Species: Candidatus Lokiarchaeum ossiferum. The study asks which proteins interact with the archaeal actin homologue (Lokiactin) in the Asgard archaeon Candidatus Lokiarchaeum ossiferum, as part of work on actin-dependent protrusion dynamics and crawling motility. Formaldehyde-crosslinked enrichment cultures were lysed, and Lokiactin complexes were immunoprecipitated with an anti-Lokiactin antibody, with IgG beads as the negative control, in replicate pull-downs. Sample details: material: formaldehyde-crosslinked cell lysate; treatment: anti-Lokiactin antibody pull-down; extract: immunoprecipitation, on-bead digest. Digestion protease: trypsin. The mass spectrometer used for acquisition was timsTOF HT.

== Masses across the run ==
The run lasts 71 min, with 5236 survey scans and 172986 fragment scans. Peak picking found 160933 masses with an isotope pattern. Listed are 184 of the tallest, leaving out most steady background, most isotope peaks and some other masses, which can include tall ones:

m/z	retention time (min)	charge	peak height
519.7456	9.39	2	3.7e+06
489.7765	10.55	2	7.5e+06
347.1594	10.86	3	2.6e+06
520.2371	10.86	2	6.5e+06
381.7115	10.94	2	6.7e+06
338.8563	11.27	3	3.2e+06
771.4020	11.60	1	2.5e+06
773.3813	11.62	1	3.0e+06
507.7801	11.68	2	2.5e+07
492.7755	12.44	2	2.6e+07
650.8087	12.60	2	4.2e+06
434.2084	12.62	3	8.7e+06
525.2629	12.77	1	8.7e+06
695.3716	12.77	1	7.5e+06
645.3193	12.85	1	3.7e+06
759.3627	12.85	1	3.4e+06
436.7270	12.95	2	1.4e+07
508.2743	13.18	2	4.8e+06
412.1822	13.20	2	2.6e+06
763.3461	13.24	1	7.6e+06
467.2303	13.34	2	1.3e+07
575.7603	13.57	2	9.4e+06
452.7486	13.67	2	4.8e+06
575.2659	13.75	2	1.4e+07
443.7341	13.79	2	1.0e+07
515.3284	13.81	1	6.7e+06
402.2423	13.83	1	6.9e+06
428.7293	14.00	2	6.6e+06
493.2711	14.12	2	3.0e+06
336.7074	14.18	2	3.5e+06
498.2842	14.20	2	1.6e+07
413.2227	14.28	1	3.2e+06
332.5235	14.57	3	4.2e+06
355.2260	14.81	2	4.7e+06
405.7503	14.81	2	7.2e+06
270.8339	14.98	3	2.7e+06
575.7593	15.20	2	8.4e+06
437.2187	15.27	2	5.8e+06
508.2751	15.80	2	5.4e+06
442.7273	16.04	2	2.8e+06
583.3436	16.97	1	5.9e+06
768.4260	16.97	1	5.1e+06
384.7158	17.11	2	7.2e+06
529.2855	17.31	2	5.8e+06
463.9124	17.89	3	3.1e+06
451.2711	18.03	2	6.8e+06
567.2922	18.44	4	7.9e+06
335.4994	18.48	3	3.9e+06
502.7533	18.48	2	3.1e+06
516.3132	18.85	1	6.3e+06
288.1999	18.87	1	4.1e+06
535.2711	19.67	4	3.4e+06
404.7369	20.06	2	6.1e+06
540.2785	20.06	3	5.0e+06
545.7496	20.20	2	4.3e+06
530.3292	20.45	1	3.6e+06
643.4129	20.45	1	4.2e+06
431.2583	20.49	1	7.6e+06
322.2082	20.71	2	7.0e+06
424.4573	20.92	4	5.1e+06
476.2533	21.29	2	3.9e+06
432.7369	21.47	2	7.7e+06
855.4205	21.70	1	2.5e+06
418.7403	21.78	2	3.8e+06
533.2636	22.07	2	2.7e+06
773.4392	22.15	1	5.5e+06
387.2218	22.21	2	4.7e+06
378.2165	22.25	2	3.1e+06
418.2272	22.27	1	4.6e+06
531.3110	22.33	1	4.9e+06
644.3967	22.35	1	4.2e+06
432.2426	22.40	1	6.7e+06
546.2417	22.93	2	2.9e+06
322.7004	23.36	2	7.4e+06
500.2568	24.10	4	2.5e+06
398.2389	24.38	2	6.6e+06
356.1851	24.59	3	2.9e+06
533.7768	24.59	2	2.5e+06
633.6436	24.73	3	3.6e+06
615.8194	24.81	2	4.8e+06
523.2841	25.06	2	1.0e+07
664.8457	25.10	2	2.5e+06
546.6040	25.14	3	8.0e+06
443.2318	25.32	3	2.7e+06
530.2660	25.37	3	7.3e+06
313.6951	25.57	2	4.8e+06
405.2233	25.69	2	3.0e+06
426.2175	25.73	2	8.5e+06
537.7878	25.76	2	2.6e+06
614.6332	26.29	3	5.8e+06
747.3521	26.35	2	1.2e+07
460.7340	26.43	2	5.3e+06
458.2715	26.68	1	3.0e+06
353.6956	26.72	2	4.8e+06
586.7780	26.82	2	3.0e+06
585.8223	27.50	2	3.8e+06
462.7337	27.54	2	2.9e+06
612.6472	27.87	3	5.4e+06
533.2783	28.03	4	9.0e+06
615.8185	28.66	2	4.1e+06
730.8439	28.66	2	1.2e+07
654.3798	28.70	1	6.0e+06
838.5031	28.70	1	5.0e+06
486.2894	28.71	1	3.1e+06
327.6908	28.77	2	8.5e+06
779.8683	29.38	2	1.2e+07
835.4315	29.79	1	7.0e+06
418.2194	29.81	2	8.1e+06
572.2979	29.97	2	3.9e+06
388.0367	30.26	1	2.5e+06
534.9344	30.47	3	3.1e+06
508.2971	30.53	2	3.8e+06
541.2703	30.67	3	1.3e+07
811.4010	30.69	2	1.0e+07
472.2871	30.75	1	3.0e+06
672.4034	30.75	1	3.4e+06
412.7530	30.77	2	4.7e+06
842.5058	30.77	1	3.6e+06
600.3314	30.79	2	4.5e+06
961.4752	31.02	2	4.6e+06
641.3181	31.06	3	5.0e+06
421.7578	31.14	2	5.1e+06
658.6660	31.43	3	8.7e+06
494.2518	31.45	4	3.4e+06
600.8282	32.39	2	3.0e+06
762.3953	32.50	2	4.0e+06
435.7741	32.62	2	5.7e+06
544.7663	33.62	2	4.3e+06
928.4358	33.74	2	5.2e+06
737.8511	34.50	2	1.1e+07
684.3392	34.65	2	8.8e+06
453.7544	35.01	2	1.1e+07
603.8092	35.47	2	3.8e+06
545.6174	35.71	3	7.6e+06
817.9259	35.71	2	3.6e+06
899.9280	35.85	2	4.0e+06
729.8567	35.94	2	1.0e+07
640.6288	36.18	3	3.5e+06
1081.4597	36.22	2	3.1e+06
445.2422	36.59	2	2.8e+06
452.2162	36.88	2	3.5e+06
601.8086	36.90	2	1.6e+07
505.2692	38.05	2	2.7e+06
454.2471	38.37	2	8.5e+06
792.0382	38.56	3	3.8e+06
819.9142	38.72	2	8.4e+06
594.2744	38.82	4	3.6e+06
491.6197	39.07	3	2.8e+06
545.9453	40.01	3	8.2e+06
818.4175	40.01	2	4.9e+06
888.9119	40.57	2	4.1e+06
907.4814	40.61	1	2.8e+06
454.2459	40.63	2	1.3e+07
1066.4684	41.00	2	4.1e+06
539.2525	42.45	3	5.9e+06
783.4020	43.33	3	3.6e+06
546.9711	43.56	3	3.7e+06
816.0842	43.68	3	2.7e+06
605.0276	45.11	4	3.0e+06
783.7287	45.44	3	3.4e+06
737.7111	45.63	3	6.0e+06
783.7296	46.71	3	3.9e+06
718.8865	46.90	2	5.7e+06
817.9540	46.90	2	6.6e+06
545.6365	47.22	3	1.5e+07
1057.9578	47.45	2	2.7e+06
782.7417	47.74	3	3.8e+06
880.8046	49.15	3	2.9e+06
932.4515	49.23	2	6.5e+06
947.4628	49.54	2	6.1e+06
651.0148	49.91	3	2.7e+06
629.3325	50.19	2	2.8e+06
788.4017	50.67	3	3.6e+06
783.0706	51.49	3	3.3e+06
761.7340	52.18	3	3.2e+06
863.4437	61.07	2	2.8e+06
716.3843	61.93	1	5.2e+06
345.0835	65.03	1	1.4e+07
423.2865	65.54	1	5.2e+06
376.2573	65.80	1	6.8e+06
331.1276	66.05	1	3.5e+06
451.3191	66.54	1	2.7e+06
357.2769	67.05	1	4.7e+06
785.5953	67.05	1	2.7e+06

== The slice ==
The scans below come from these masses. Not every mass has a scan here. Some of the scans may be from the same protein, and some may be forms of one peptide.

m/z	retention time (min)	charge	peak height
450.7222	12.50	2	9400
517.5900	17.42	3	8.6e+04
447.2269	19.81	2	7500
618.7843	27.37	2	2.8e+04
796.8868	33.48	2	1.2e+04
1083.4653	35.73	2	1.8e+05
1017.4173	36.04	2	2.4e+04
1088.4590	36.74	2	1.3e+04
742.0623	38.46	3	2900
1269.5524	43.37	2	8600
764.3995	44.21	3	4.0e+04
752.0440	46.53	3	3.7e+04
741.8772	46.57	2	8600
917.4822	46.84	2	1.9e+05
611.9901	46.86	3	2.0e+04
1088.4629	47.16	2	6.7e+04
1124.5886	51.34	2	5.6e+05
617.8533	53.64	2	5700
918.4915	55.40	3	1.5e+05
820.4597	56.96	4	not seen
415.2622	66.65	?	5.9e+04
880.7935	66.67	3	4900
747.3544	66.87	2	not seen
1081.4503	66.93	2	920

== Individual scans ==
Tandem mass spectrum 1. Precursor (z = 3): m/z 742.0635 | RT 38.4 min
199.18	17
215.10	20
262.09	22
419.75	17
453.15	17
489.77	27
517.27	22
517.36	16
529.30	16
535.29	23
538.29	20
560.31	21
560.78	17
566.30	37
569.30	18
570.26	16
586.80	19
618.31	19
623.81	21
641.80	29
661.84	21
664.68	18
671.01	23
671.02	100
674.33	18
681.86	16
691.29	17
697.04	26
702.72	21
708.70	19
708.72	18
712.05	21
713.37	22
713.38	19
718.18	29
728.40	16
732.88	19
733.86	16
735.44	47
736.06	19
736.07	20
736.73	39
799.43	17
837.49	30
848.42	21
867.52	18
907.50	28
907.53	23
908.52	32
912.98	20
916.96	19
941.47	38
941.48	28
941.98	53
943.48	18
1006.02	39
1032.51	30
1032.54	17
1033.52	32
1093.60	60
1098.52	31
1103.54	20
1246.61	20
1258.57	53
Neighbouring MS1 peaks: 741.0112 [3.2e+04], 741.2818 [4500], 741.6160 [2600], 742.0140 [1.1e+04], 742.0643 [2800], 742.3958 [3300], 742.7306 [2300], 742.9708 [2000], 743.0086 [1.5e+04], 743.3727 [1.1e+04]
Interpreted peaks:
  735.44 y6
  907.53 y8 +AT
  1093.60 y10 +DA
  912.98 y17++
  941.47 y18++ +G
  529.30 b5
  1032.51 b10
  566.30 b11++ +V
  1246.61 b12 +D
  623.81 b12++
  538.29 y10-H2O++
  713.38 b7-H2O
  943.48 b9-H2O
  736.06 p-H2O+++
  941.98 y18++ iso1
Best hit: TLKGETTTEAVDAATAEK[Methyl]VFK
Probability correct: 20%
Alternatives: TLKGETTTEAVDAATAE[Methyl]KVFK, probability 15%; something else, probability 65%
The fragments leave the site open.

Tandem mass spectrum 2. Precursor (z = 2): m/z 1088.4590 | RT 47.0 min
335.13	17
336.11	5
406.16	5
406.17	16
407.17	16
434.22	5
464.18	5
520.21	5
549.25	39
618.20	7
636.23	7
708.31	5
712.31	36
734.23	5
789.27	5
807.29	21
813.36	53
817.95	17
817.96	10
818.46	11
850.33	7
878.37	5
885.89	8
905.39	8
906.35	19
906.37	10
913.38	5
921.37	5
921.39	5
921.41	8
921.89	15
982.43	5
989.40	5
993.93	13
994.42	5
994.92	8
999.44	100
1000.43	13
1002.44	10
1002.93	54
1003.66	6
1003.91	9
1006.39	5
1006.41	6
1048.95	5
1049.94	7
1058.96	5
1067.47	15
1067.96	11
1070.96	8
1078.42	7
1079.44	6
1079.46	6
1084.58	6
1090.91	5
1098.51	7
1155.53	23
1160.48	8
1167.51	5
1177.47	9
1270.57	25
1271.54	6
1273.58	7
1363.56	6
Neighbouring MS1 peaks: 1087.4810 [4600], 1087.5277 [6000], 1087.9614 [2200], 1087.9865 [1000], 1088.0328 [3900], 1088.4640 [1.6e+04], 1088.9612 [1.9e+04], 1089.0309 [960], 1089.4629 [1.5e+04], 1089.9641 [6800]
Interpreted peaks: no ion series assigned
Best hit: unidentified

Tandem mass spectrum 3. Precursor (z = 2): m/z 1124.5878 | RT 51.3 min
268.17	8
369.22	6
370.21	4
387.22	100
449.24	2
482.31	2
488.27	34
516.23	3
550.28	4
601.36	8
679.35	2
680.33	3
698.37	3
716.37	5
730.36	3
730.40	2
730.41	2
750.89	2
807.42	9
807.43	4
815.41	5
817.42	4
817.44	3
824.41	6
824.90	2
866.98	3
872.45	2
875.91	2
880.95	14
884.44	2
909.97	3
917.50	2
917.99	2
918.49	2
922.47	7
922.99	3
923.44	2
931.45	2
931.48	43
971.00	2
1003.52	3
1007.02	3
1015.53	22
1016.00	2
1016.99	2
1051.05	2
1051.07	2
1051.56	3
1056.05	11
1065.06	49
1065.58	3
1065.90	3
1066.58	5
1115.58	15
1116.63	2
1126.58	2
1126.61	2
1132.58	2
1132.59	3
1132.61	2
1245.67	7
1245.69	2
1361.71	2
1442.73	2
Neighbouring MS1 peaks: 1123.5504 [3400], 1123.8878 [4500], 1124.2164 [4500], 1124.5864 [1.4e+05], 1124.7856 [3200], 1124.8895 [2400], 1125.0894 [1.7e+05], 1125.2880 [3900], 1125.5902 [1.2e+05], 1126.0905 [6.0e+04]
Interpreted peaks:
  387.22 y4
  488.27 y5 +T
  601.36 y6 +L
  730.40 y7 +E
  817.42 y8 +S
  449.24 b4
  550.28 b5 +T
  807.42 b7 +EK
  1132.59 b10 +PEV
  1245.67 b11 +I
  716.37 b13++ +DA
  824.41 b15++ +SE
  880.95 b16++ +L
  931.48 b17++ +T
  1015.53 b19++ +PA
  1065.06 b20++ +V
  369.22 y4-H2O
  750.89 b14-H2O++
  815.41 b15-H2O++
  872.45 b16-NH3++
  922.47 b17-H2O++
  971.00 b18-H2O++
  1007.02 b19-NH3++
  1056.05 b20-H2O++
  1115.58 p-H2O++
  268.17 PAV internal
Best hit: TFTVTEKPEVIDASELTPAVT
Probability correct: 99%

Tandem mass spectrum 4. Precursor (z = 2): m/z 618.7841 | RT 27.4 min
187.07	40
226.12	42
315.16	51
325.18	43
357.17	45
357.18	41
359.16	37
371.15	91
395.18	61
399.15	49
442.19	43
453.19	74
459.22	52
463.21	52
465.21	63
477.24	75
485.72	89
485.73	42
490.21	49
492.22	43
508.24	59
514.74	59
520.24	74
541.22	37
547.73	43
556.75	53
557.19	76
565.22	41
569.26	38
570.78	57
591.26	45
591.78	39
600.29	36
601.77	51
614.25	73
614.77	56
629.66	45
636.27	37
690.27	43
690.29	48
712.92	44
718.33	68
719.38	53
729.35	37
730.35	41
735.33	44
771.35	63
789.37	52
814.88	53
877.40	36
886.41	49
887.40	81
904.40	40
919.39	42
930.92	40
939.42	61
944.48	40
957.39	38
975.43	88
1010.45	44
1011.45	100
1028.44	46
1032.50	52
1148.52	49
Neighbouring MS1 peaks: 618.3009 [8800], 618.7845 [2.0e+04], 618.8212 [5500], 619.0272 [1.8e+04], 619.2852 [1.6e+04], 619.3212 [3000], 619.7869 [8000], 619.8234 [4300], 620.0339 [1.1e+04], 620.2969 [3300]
Interpreted peaks:
  490.21 b5
  690.29 b7 +EA
  789.37 b8 +V
  904.40 b9 +D
  975.43 b10 +A
  315.16 y4-H2O
  600.29 y7-H2O
  729.35 y8-H2O
  1032.50 y11-H2O
  371.15 b4-H2O
  771.35 b8-H2O
  1028.44 b11-H2O
Best hit: GETTTEAVDAATA
Probability correct: 60%
Alternatives: something else, probability 40%

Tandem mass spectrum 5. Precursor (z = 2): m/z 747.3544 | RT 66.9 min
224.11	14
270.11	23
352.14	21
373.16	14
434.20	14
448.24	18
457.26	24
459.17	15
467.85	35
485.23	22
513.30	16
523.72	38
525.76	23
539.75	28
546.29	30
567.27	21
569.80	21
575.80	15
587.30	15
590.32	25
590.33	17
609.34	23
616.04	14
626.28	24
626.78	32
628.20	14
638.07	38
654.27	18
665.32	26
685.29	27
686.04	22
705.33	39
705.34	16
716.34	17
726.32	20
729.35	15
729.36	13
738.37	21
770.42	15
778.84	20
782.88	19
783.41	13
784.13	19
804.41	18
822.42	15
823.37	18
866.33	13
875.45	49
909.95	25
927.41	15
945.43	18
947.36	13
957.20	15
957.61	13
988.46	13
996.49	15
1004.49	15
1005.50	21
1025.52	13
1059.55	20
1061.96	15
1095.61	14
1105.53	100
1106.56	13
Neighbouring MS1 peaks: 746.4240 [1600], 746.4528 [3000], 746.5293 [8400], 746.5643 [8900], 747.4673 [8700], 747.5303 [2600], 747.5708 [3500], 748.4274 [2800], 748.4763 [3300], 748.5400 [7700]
Interpreted peaks:
  448.24 y4
  590.32 y6 +AA
  705.34 y7 +D
  804.41 y8 +V
  875.45 y9 +A
  1004.49 y10 +E
  1105.53 y11 +T
  270.11 b3-H2O
Best hit: GETTTEAVDAATAEK
Probability correct: 99%

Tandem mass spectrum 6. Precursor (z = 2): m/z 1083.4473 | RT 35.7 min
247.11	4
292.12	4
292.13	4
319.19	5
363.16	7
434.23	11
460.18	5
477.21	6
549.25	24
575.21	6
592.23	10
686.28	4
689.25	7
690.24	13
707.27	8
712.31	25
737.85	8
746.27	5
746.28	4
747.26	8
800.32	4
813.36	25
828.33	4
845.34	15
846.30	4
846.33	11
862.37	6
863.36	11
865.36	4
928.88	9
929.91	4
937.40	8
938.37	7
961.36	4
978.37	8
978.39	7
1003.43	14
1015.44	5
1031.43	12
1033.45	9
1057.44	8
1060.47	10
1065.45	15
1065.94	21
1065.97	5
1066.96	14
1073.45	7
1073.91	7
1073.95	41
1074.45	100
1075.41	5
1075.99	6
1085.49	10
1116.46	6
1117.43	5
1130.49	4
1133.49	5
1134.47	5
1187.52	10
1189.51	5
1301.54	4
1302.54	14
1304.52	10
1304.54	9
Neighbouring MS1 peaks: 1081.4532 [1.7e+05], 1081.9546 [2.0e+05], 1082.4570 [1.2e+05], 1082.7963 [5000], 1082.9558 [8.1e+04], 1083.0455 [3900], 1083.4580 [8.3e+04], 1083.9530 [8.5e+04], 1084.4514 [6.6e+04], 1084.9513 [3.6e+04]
Interpreted peaks:
  319.19 y3 +ATK
  434.23 y4 +D
  549.25 y5 +D
  712.31 y6 +Y
  813.36 y7 +T
  1003.43 y8 +W[Trp->Kynurenin]
  1189.51 y10 +GE
  1304.52 y11 +D
  845.34 y15++
  292.13 b2 +QY
  363.16 b3 +A
  477.21 b4 +N
  592.23 b5 +D
  862.37 b8 +NGV
  928.88 y17-H2O++
  460.18 b4-NH3
  575.21 b5-NH3
  689.25 b6-NH3
  746.27 b7-NH3
  1074.45 p-H2O++
Best hit: QYANDNGVDGEW[Trp->Kynurenin]TYDDATK
Probability correct: 90%

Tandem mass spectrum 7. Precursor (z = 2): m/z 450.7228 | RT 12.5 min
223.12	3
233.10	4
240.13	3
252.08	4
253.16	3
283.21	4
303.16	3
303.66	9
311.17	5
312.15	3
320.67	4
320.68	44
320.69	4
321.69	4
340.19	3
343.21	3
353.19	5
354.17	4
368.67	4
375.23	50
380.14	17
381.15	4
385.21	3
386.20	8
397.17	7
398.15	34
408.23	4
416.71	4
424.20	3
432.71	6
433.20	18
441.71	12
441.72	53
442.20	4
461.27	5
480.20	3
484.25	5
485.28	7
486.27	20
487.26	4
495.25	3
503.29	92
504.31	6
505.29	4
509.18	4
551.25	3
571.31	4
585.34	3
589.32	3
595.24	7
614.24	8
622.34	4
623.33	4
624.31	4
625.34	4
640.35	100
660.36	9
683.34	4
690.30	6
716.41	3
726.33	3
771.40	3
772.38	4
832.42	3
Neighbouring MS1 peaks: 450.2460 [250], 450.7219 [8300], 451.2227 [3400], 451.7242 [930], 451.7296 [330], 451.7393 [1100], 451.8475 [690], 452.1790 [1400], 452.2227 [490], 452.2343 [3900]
Interpreted peaks:
  375.23 y3 +SIR
  503.29 y4 +Q
  640.35 y5 +H
  320.68 y5++
  771.40 y6 +M
  386.20 y6++
  398.15 b3 +EMH
  726.33 b6 +QSI
  485.28 y4-H2O
  486.27 y4-NH3
  622.34 y5-H2O
  623.33 y5-NH3
  380.14 b3-H2O
  509.18 b4-NH3
  595.24 b5-H2O
  233.10 a2
  441.72 p-H2O++
  397.17 MHQ internal
Best hit: EMHQSIR
Probability correct: 99%

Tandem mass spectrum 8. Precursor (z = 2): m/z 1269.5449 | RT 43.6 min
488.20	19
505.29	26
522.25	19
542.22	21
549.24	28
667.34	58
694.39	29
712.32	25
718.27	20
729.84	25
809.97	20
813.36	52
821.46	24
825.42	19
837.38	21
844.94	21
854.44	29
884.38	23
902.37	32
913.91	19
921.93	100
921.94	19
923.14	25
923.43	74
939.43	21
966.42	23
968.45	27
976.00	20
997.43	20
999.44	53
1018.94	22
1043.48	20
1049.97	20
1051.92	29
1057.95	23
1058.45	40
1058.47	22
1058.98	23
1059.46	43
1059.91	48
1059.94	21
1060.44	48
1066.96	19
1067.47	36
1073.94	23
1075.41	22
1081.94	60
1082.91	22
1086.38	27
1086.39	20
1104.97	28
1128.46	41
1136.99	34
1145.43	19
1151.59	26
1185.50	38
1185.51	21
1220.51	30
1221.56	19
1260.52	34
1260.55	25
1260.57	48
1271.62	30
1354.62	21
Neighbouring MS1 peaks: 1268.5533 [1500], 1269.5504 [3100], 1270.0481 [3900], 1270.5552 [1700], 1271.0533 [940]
Interpreted peaks: no ion series assigned
Best hit: not identified

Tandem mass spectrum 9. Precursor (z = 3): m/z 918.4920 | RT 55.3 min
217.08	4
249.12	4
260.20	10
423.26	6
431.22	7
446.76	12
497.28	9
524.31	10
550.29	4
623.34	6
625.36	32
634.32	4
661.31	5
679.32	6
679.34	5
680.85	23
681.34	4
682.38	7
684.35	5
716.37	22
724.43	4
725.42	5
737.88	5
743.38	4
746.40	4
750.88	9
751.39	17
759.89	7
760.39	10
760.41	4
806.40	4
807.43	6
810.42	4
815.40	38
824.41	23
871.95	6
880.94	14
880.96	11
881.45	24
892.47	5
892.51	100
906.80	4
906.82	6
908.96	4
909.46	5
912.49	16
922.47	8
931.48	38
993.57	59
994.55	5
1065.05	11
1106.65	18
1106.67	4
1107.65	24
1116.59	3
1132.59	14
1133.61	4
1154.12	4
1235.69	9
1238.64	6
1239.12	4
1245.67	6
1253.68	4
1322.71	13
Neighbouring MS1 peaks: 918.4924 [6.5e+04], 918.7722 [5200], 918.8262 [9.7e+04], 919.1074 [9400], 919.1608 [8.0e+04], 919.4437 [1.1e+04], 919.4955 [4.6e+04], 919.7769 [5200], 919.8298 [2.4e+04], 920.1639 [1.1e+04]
Compared with scan 3, this peptide measures about 505.29 Da heavier. The peaks in common include that scan's b7, b10, b11, b13++, b15++, b16++, b17++ and b20++. Shifted by that mass: scan 3's y4 to 892.51 (y8 here), y5 to 993.57 (y9 here), y6 to 1106.65 (y10 here), y7 to 1235.69 (y11 here), y8 to 1322.71 (y12 here).
Interpreted peaks:
  260.20 y2 +KL
  423.26 y3 +Y
  524.31 y4 +T
  625.36 y5 +T
  724.43 y6 +V
  892.51 y8 +PA
  446.76 y8++
  993.57 y9 +T
  497.28 y9++
  1106.65 y10 +L
  1235.69 y11 +E
  1322.71 y12 +S
  249.12 b2 +TF
  550.29 b5 +TVT
  679.32 b6 +E
  807.43 b7 +K
  1132.59 b10 +PEV
  1245.67 b11 +I
  623.34 b11++
  680.85 b12++ +D
  716.37 b13++ +A
  759.89 b14++ +S
  824.41 b15++ +E
  880.94 b16++ +L
  931.48 b17++ +T
  1065.05 b20++ +PAV
  746.40 y14-NH3++
  431.22 b4-H2O
  661.31 b6-H2O
  750.88 b14-H2O++
  751.39 b14-NH3++
  815.40 b15-H2O++
  871.95 b16-H2O++
  922.47 b17-H2O++
  1238.64 b23-H2O++
  1239.12 b23-NH3++
  912.49 p-H2O+++
  760.39 b14++ iso1
  1107.65 y10 iso1
Best hit: TFTVTEKPEVIDASELTPAVTTYKL
Probability correct: 99%

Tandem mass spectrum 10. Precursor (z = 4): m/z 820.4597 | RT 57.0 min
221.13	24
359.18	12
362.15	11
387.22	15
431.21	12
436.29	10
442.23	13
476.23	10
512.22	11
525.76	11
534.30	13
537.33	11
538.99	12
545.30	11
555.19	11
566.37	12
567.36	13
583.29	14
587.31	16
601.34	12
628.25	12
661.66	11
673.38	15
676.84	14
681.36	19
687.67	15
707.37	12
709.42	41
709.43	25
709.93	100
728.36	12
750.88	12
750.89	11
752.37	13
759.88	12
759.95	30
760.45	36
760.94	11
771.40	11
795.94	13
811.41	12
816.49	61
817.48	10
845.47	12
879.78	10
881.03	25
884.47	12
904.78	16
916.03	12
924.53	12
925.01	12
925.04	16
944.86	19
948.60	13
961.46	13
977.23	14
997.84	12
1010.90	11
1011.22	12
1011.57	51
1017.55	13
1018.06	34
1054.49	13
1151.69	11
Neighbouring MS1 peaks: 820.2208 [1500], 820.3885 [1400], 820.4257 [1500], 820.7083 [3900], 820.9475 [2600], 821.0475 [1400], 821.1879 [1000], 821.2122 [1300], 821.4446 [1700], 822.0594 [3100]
Interpreted peaks: no ion series assigned
Best hit: none found

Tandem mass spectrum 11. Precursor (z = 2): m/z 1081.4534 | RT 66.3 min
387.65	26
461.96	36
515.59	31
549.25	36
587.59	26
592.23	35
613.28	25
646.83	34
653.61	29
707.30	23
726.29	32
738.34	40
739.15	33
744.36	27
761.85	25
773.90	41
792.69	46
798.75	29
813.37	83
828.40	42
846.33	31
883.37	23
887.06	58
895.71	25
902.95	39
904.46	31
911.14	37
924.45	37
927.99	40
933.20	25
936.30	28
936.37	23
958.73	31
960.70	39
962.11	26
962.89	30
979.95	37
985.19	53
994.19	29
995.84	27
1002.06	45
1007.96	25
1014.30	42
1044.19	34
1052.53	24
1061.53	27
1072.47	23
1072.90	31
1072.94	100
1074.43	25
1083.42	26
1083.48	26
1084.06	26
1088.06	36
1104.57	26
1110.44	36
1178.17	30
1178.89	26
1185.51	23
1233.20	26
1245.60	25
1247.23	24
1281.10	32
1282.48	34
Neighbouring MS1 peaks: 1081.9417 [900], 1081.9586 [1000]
Relative to scan 6, this peptide measures about 3.99 Da lighter. Shared peaks include scan 6's b5, y5 and y7. Moved by the same mass: that scan's y10 to 1185.51.
Interpreted peaks:
  549.25 y5
  813.37 y7 +TY
  1185.51 y10 +GEW
  592.23 b5
  1072.47 p-H2O++
  1072.94 p-NH3++
Best hit: QYANDNGVDGEWTYDDATK
Probability correct: 60%
Alternatives: something else, probability 40%

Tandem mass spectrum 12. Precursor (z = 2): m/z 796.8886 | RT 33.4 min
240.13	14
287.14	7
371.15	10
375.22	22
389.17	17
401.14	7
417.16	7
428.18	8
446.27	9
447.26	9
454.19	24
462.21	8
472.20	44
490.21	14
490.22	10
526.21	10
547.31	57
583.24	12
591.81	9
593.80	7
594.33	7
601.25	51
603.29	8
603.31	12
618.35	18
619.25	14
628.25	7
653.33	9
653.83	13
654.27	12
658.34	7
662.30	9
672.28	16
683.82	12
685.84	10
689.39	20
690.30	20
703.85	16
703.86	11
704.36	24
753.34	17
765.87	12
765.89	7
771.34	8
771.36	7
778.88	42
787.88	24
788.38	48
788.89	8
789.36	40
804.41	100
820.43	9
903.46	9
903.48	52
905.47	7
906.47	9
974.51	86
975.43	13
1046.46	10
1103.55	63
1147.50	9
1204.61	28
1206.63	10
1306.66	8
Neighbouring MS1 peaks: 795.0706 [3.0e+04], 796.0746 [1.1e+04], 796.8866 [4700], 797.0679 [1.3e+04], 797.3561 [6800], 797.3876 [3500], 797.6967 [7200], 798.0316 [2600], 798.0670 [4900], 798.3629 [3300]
Relative to scan 5, this peptide measures about 99.07 Da heavier. Shifted by that mass: scan 5's y4 to 547.31 (y5 here), y6 to 689.39 (y7 here), y7 to 804.41 (y8 here), y8 to 903.48 (y9 here), y9 to 974.51 (y10 here).
Interpreted peaks:
  375.22 y3 +EKV
  446.27 y4 +A
  547.31 y5 +T
  618.35 y6 +A
  689.39 y7 +A
  804.41 y8 +D
  903.48 y9 +V
  974.51 y10 +A
  1103.55 y11 +E
  1204.61 y12 +T
  653.33 y13++ +T
  703.86 y14++ +T
  389.17 b4
  490.22 b5 +T
  619.25 b6 +E
  690.30 b7 +A
  789.36 b8 +V
  975.43 b10 +DA
  1046.46 b11 +A
  1147.50 b12 +T
  593.80 y12-H2O++
  371.15 b4-H2O
  472.20 b5-H2O
  601.25 b6-H2O
  672.28 b7-H2O
  771.34 b8-H2O
  662.30 a7
  787.88 p-H2O++
  788.38 p-NH3++
  653.83 y13++ iso1
Best hit: GETTTEAVDAATAEKV
Probability correct: 99%

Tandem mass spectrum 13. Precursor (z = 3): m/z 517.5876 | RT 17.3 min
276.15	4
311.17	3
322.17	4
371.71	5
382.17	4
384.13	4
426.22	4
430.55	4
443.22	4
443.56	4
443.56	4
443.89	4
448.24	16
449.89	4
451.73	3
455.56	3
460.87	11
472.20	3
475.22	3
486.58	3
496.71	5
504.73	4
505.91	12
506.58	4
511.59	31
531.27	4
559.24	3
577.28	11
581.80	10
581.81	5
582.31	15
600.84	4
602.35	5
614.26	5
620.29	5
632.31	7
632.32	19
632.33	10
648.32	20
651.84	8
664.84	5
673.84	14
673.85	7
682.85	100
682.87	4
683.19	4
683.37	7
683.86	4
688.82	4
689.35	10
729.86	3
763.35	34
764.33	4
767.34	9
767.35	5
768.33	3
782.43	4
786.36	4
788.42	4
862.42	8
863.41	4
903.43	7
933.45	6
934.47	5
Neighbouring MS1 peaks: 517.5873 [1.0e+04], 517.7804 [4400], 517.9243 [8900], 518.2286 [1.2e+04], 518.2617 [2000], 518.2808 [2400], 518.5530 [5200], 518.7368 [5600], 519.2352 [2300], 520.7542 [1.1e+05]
Interpreted peaks:
  448.24 y4
  577.28 y5 +E
  648.32 y6 +A
  763.35 y7 +D
  382.17 y7++
  862.42 y8 +V
  933.45 y9 +A
  531.27 y10++ +K
  581.80 y11++ +T
  632.32 y12++ +T
  682.85 y13++ +T
  689.35 b7
  788.42 b8 +V
  903.43 b9 +D
  673.84 y13-H2O++
  472.20 b5-H2O
  443.22 b9-H2O++
  511.59 p-H2O+++
Best hit: GETTTKAVDAETAEK
Probability correct: 99%

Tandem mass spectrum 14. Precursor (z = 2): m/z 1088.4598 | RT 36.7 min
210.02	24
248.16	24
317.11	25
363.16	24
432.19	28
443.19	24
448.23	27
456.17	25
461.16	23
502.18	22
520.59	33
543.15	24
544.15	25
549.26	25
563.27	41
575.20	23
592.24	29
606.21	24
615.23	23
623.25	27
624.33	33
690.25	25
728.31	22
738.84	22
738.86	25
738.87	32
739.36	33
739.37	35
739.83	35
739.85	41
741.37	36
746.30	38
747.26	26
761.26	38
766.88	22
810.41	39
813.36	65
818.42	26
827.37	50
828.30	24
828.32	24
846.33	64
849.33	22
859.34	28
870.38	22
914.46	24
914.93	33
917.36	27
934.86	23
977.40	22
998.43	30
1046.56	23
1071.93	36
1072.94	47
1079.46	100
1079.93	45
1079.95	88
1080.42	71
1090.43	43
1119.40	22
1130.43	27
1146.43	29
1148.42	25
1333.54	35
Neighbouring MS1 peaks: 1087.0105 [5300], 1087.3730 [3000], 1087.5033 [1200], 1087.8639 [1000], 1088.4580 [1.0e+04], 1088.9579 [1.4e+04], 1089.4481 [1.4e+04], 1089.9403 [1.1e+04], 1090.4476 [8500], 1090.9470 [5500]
Interpreted peaks: no ion series assigned
Best hit: no confident match

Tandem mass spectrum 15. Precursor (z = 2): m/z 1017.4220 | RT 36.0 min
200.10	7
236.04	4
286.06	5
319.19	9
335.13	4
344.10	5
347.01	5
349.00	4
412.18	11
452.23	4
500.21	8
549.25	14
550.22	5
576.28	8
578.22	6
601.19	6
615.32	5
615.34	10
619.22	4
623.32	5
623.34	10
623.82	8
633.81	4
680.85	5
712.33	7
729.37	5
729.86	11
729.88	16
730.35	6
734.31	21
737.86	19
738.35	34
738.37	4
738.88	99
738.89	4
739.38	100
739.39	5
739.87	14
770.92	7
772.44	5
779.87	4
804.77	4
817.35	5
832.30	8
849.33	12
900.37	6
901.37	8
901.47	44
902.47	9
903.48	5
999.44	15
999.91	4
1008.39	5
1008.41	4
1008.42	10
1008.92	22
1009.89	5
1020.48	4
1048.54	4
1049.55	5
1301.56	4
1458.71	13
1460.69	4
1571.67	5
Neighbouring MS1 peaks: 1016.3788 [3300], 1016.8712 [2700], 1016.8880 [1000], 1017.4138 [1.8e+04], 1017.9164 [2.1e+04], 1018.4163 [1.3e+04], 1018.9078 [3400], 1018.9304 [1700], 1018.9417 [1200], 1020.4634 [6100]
Against scan 6, this peptide measures about 132.05 Da lighter. Recurring here: scan 6's y3, y5 and y6.
Interpreted peaks:
  319.19 y3 +ATK
  549.25 y5 +DD
  712.33 y6 +Y
  999.44 y8 +WT
  900.37 y16++
  578.22 b5
  734.31 b7 +GV
  849.33 b8 +D
  832.30 b8-NH3
  550.22 a5
  1008.42 p-H2O++
  1008.92 p-NH3++
Best hit: YANDNGVDGEWTYDDATK
Probability correct: 85%
Alternatives: something else, probability 15%

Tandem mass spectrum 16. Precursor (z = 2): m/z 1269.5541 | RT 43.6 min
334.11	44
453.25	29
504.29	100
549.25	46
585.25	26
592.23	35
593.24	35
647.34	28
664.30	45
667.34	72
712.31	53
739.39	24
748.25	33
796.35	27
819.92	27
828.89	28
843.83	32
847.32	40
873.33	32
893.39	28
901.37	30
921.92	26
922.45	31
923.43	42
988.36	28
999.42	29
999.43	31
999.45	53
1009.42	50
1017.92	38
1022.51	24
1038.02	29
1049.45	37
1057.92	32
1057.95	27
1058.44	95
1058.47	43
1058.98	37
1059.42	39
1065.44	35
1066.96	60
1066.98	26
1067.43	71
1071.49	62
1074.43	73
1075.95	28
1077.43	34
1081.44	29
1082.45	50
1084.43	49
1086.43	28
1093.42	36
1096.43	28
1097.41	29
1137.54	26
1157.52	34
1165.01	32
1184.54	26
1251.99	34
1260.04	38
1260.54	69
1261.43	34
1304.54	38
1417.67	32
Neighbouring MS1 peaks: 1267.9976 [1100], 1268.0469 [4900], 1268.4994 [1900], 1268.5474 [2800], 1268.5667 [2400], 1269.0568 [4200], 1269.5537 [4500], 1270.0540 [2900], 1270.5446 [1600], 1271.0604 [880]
Interpreted peaks:
  549.25 y5
  712.31 y6 +Y
  999.45 y8 +WT
  843.83 y15++
  1017.92 y18++ +YAN
  1082.45 y19++ +Q[Deamidated]
  504.29 b4
  667.34 b5 +Y
  796.35 y7-NH3
  1065.44 b9-NH3
  1260.54 p-H2O++
Best hit: VFKQ[Deamidated]YANDN[Deamidated]GVDGEWTYDDATK
Probability correct: 20%
Alternatives: VFKQ[Deamidated]YAN[Deamidated]DNGVDGEWTYDDATK, probability 5%; something else, probability 75%
The fragments leave the site open.

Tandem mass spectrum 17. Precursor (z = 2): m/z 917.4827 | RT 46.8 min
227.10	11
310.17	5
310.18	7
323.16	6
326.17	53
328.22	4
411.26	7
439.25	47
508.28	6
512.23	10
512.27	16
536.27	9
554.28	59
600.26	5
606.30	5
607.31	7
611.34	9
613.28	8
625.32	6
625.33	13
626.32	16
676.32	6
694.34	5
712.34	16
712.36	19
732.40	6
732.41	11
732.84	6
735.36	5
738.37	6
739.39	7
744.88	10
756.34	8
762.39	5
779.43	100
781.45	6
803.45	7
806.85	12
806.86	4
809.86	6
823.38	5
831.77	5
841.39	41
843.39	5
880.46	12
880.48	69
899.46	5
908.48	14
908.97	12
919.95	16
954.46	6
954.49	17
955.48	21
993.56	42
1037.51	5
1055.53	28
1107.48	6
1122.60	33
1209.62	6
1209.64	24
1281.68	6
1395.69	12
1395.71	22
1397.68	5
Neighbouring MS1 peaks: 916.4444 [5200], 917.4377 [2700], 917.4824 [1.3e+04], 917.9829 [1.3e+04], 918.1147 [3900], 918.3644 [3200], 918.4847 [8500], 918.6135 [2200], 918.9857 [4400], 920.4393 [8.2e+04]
Interpreted peaks:
  310.18 y2 +YK
  512.27 y4 +TT
  611.34 y5 +V
  779.43 y7 +PA
  880.48 y8 +T
  993.56 y9 +L
  1122.60 y10 +E
  1209.64 y11 +S
  1395.69 y13 +DA
  227.10 b2 +PE
  326.17 b3 +V
  439.25 b4 +I
  554.28 b5 +D
  625.32 b6 +A
  712.36 b7 +S
  841.39 b8 +E
  954.49 b9 +L
  1055.53 b10 +T
  536.27 b5-H2O
  607.31 b6-H2O
  694.34 b7-H2O
  823.38 b8-H2O
  1037.51 b10-H2O
  908.48 p-H2O++
  908.97 p-NH3++
Best hit: PEVIDASELTPAVTTYK
Probability correct: 99%

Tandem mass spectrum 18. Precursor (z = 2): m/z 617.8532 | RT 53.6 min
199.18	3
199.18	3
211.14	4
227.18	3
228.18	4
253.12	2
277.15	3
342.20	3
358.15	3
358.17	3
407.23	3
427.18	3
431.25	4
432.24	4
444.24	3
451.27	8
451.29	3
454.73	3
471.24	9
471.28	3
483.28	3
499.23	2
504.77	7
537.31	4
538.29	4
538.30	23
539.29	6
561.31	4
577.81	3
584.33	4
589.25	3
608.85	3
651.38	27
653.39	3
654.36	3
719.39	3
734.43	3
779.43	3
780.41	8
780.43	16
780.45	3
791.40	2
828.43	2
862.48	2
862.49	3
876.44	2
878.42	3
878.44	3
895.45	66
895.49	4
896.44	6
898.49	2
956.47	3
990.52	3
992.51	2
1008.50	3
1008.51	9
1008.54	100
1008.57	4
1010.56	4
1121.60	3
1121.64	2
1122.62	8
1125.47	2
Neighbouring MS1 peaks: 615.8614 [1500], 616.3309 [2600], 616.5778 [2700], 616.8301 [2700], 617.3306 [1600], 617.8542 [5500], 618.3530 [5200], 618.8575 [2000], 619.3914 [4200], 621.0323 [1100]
Interpreted peaks:
  451.27 y3 +LYR
  538.30 y4 +S
  651.38 y5 +L
  780.43 y6 +E
  895.45 y7 +D
  1008.54 y8 +L
  504.77 y8++
  1121.64 y9 +I
  561.31 y9++
  227.18 b2 +II
  584.33 b5 +LDE
  878.42 y7-NH3
  990.52 y8-H2O
  199.18 a2
  608.85 p-H2O++
  342.20 ILD internal
  471.24 ILDE internal
Best hit: IILDELSLYR
Probability correct: 99%

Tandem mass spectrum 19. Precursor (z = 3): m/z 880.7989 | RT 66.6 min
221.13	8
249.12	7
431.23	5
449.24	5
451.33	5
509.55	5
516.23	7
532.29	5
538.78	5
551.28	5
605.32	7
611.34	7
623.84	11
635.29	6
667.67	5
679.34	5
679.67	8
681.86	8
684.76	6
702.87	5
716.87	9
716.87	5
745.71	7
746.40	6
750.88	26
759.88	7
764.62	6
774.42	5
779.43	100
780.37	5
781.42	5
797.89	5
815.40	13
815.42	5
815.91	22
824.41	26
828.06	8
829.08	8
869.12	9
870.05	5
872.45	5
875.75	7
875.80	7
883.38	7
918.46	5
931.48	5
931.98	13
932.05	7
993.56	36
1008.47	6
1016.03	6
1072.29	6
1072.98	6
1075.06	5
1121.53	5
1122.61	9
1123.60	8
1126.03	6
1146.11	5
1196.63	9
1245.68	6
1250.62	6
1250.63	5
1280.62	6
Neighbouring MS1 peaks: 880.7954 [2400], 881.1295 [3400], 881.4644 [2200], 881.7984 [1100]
Compared with scan 9, the neutral mass is about 113.08 Da lighter. Recurring here: that scan's b2, b6, b11, b14++, b15++ and b17++. Shifted by that mass: that scan's y8 to 779.43 (y7 here), y10 to 993.56 (y9 here), y11 to 1122.61 (y10 here).
Interpreted peaks:
  611.34 y5
  779.43 y7 +PA
  993.56 y9 +LT
  1122.61 y10 +E
  605.32 y11++ +S
  1146.11 y21++
  1196.63 y22++ +T
  249.12 b2 +TF
  449.24 b4 +TV
  679.34 b6 +TE
  1245.68 b11
  759.88 b14++ +DAS
  824.41 b15++ +E
  931.48 b17++ +LT
  431.23 b4-H2O
  750.88 b14-H2O++
  815.40 b15-H2O++
  815.91 b15-NH3++
  872.45 b16-NH3++
  221.13 a2
Best hit: TFTVTEKPEVIDASELTPAVTTYK
Probability correct: 90%

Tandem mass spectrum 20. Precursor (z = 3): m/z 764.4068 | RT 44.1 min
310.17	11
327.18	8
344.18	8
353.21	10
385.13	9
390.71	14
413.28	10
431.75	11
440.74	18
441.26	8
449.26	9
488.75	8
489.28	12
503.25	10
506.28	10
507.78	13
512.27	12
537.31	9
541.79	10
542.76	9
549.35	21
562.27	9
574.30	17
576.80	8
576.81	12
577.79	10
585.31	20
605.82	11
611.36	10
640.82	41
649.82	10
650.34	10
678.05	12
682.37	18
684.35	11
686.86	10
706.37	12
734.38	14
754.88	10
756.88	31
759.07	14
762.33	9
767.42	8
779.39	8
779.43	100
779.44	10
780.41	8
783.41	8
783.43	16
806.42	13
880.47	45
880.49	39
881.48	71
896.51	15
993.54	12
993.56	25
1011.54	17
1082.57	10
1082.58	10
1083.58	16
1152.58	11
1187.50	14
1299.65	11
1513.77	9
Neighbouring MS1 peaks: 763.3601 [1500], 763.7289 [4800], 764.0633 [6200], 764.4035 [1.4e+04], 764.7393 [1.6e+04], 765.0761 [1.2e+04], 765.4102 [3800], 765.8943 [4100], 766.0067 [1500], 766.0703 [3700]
Relative to scan 19, the neutral mass is about 349.18 Da lighter. Recurring here: scan 19's y7 and y9. Moved by the same mass, divided by the ion's charge: scan 19's b11 to 896.51 (b8 here), b15++ to 649.82 (b12++ here), b17++ to 756.88 (b14++ here).
Interpreted peaks:
  310.17 y2 +YK
  512.27 y4 +TT
  682.37 y6 +AV
  779.43 y7 +P
  880.47 y8 +T
  440.74 y8++
  993.56 y9 +L
  754.88 y14++
  684.35 b6
  783.43 b7 +V
  896.51 b8 +I
  1011.54 b9 +D
  506.28 b9++
  1082.57 b10 +A
  541.79 b10++
  585.31 b11++ +S
  649.82 b12++ +E
  706.37 b13++ +L
  756.88 b14++ +T
  537.31 b5-H2O
  993.54 b9-H2O
  1152.58 b11-NH3
  576.80 b11-NH3++
  640.82 b12-H2O++
  881.48 b17-H2O++
Best hit: VTEKPEVIDASELTPAVTTYK
Probability correct: 99%

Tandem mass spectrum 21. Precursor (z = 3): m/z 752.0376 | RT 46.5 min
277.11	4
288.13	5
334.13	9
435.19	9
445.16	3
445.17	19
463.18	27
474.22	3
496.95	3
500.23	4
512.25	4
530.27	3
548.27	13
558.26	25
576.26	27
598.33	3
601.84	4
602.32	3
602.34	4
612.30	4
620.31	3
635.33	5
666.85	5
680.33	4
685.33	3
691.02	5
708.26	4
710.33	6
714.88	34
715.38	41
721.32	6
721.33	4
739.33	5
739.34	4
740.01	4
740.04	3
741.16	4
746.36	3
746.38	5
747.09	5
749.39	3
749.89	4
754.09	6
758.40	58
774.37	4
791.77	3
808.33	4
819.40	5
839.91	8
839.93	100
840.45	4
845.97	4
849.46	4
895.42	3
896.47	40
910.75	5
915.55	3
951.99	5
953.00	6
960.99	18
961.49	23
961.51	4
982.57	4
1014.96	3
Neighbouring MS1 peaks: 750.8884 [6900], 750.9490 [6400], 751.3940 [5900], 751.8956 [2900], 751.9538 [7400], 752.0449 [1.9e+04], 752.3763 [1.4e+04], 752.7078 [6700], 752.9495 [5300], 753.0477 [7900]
Interpreted peaks:
  982.57 y9
  601.84 y11++ +GY
  714.88 y13++ +PE
  758.40 y14++ +S
  839.93 y15++ +Y
  896.47 y16++ +I
  960.99 y17++ +E
  463.18 b4
  576.26 b5 +I
  739.33 b6 +Y
  749.39 y14-H2O++
  951.99 y17-H2O++
  445.17 b4-H2O
  558.26 b5-H2O
  721.32 b6-H2O
  435.19 a4
  548.27 a5
  746.36 p-NH3+++
  602.34 y11++ iso1
  715.38 y13++ iso1
  749.89 y14-H2O++ iso1
  961.49 y17++ iso1
Best hit: EGFEIYSPEGYHSQTVVAIK
Probability correct: 90%

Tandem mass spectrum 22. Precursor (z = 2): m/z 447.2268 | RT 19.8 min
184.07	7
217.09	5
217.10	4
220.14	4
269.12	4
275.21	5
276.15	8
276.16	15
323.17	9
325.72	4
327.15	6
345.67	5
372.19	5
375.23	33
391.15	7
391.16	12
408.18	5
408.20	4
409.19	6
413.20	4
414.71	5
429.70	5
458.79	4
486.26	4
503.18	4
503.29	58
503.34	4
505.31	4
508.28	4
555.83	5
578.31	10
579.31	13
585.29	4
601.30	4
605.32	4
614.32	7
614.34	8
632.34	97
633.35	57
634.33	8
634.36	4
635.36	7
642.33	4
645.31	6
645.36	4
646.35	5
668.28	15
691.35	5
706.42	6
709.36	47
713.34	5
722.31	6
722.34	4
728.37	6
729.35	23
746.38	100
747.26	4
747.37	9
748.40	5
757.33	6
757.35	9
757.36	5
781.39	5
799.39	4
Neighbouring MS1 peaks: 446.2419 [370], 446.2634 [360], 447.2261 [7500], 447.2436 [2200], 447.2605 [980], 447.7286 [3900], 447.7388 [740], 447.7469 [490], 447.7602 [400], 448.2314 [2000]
Interpreted peaks:
  276.16 y2 +TR
  375.23 y3 +V
  503.29 y4 +Q
  632.34 y5 +E
  746.38 y6 +N
  391.16 b3 +FNE
  486.26 y4-NH3
  614.32 y5-H2O
  728.37 y6-H2O
  729.35 y6-NH3
Best hit: FNEQVTR
Probability correct: 95%

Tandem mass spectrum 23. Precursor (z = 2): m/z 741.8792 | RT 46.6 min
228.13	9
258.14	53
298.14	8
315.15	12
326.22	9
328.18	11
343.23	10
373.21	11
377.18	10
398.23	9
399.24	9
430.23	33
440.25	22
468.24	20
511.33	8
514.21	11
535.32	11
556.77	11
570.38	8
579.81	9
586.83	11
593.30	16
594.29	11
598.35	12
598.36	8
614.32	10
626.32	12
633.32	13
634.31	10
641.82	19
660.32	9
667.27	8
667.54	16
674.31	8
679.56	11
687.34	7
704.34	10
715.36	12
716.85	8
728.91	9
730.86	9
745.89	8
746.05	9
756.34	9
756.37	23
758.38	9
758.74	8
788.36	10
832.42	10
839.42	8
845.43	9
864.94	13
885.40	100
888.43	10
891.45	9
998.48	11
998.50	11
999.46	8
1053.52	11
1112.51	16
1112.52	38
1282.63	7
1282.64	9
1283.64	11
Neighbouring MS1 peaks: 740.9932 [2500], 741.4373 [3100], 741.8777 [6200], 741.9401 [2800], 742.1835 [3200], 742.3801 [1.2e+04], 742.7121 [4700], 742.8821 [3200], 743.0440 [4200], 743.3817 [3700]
Interpreted peaks:
  373.21 y3 +PEK
  430.23 y4 +G
  593.30 y5 +Y
  756.37 y6 +Y
  885.40 y7 +E
  998.48 y8 +I
  1112.52 y9 +N
  556.77 y9++
  1282.63 y11 +GL
  641.82 y11++
  258.14 b3 +SLG
  598.36 b6 +LNI
  1053.52 b9 +EYY
  468.24 b5-NH3
  1283.64 y11 iso1
Best hit: SLGLNIEYYGPEK
Probability correct: 99%

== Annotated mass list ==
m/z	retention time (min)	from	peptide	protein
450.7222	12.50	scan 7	EMHQSIR	2-aminoethylphosphonate--pyruvate transaminase (A0ABY6HQH5)
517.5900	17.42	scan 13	GETTTKAVDAETAEK	spg of Streptococcus sp., a contaminant
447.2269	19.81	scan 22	FNEQVTR	D-amino acid dehydrogenase (A0ABY6HYB0)
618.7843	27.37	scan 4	GETTTEAVDAATA (uncertain)	spg of Streptococcus sp., a contaminant, if the peptide is right
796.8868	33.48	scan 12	GETTTEAVDAATAEKV	spg of Streptococcus sp., a contaminant
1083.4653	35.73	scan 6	QYANDNGVDGEW[Trp->Kynurenin]TYDDATK	spg of Streptococcus sp., a contaminant
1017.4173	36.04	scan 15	YANDNGVDGEWTYDDATK	spg of Streptococcus sp., a contaminant
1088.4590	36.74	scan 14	unknown	-
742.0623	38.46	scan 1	TLKGETTTEAVDAATAEK[Methyl]VFK (only a guess)	spg of Streptococcus sp., a contaminant, if the peptide is right
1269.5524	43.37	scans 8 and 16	VFKQ[Deamidated]YANDN[Deamidated]GVDGEWTYDDATK (only a guess)	spg of Streptococcus sp., a contaminant, if the peptide is right
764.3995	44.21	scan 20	VTEKPEVIDASELTPAVTTYK	spg of Streptococcus sp., a contaminant
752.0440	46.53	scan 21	EGFEIYSPEGYHSQTVVAIK	2-aminoethylphosphonate--pyruvate transaminase (A0ABY6HQH5)
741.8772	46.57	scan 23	SLGLNIEYYGPEK	D-amino acid dehydrogenase (A0ABY6HYB0)
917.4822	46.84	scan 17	PEVIDASELTPAVTTYK	spg of Streptococcus sp., a contaminant
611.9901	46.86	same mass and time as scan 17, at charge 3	PEVIDASELTPAVTTYK	spg of Streptococcus sp., a contaminant
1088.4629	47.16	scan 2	unknown	-
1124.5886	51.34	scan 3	TFTVTEKPEVIDASELTPAVT	spg of Streptococcus sp., a contaminant
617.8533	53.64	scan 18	IILDELSLYR	D-amino acid dehydrogenase (A0ABY6HYB0)
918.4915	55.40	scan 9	TFTVTEKPEVIDASELTPAVTTYKL	spg of Streptococcus sp., a contaminant
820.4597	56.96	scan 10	unknown	-
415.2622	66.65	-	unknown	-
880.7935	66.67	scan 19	TFTVTEKPEVIDASELTPAVTTYK	spg of Streptococcus sp., a contaminant
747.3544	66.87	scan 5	GETTTEAVDAATAEK	spg of Streptococcus sp., a contaminant
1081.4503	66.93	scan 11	QYANDNGVDGEWTYDDATK (uncertain)	spg of Streptococcus sp., a contaminant, if the peptide is right

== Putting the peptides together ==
- Scans 3, 5, 6, 9, 12, 13, 15, 17, 19 and 20: 10 peptides of Immunoglobulin G-binding protein G (spg, P06654, Streptococcus sp.), a common contaminant. These scans cover residues 240-255, 258-301 and 310-324 of its 448 residues. Scans 1, 4, 11 and 16 may belong here too.
- Scans 7 and 21: 2 peptides of 2-aminoethylphosphonate--pyruvate transaminase (NEF87_002045, A0ABY6HQH5). These scans cover residues 45-51 and 290-309 of its 379 residues.
- Scans 18, 22 and 23: 3 peptides of D-amino acid dehydrogenase (NEF87_004804, A0ABY6HYB0). These scans cover residues 110-122, 169-175 and 370-379 of its 388 residues.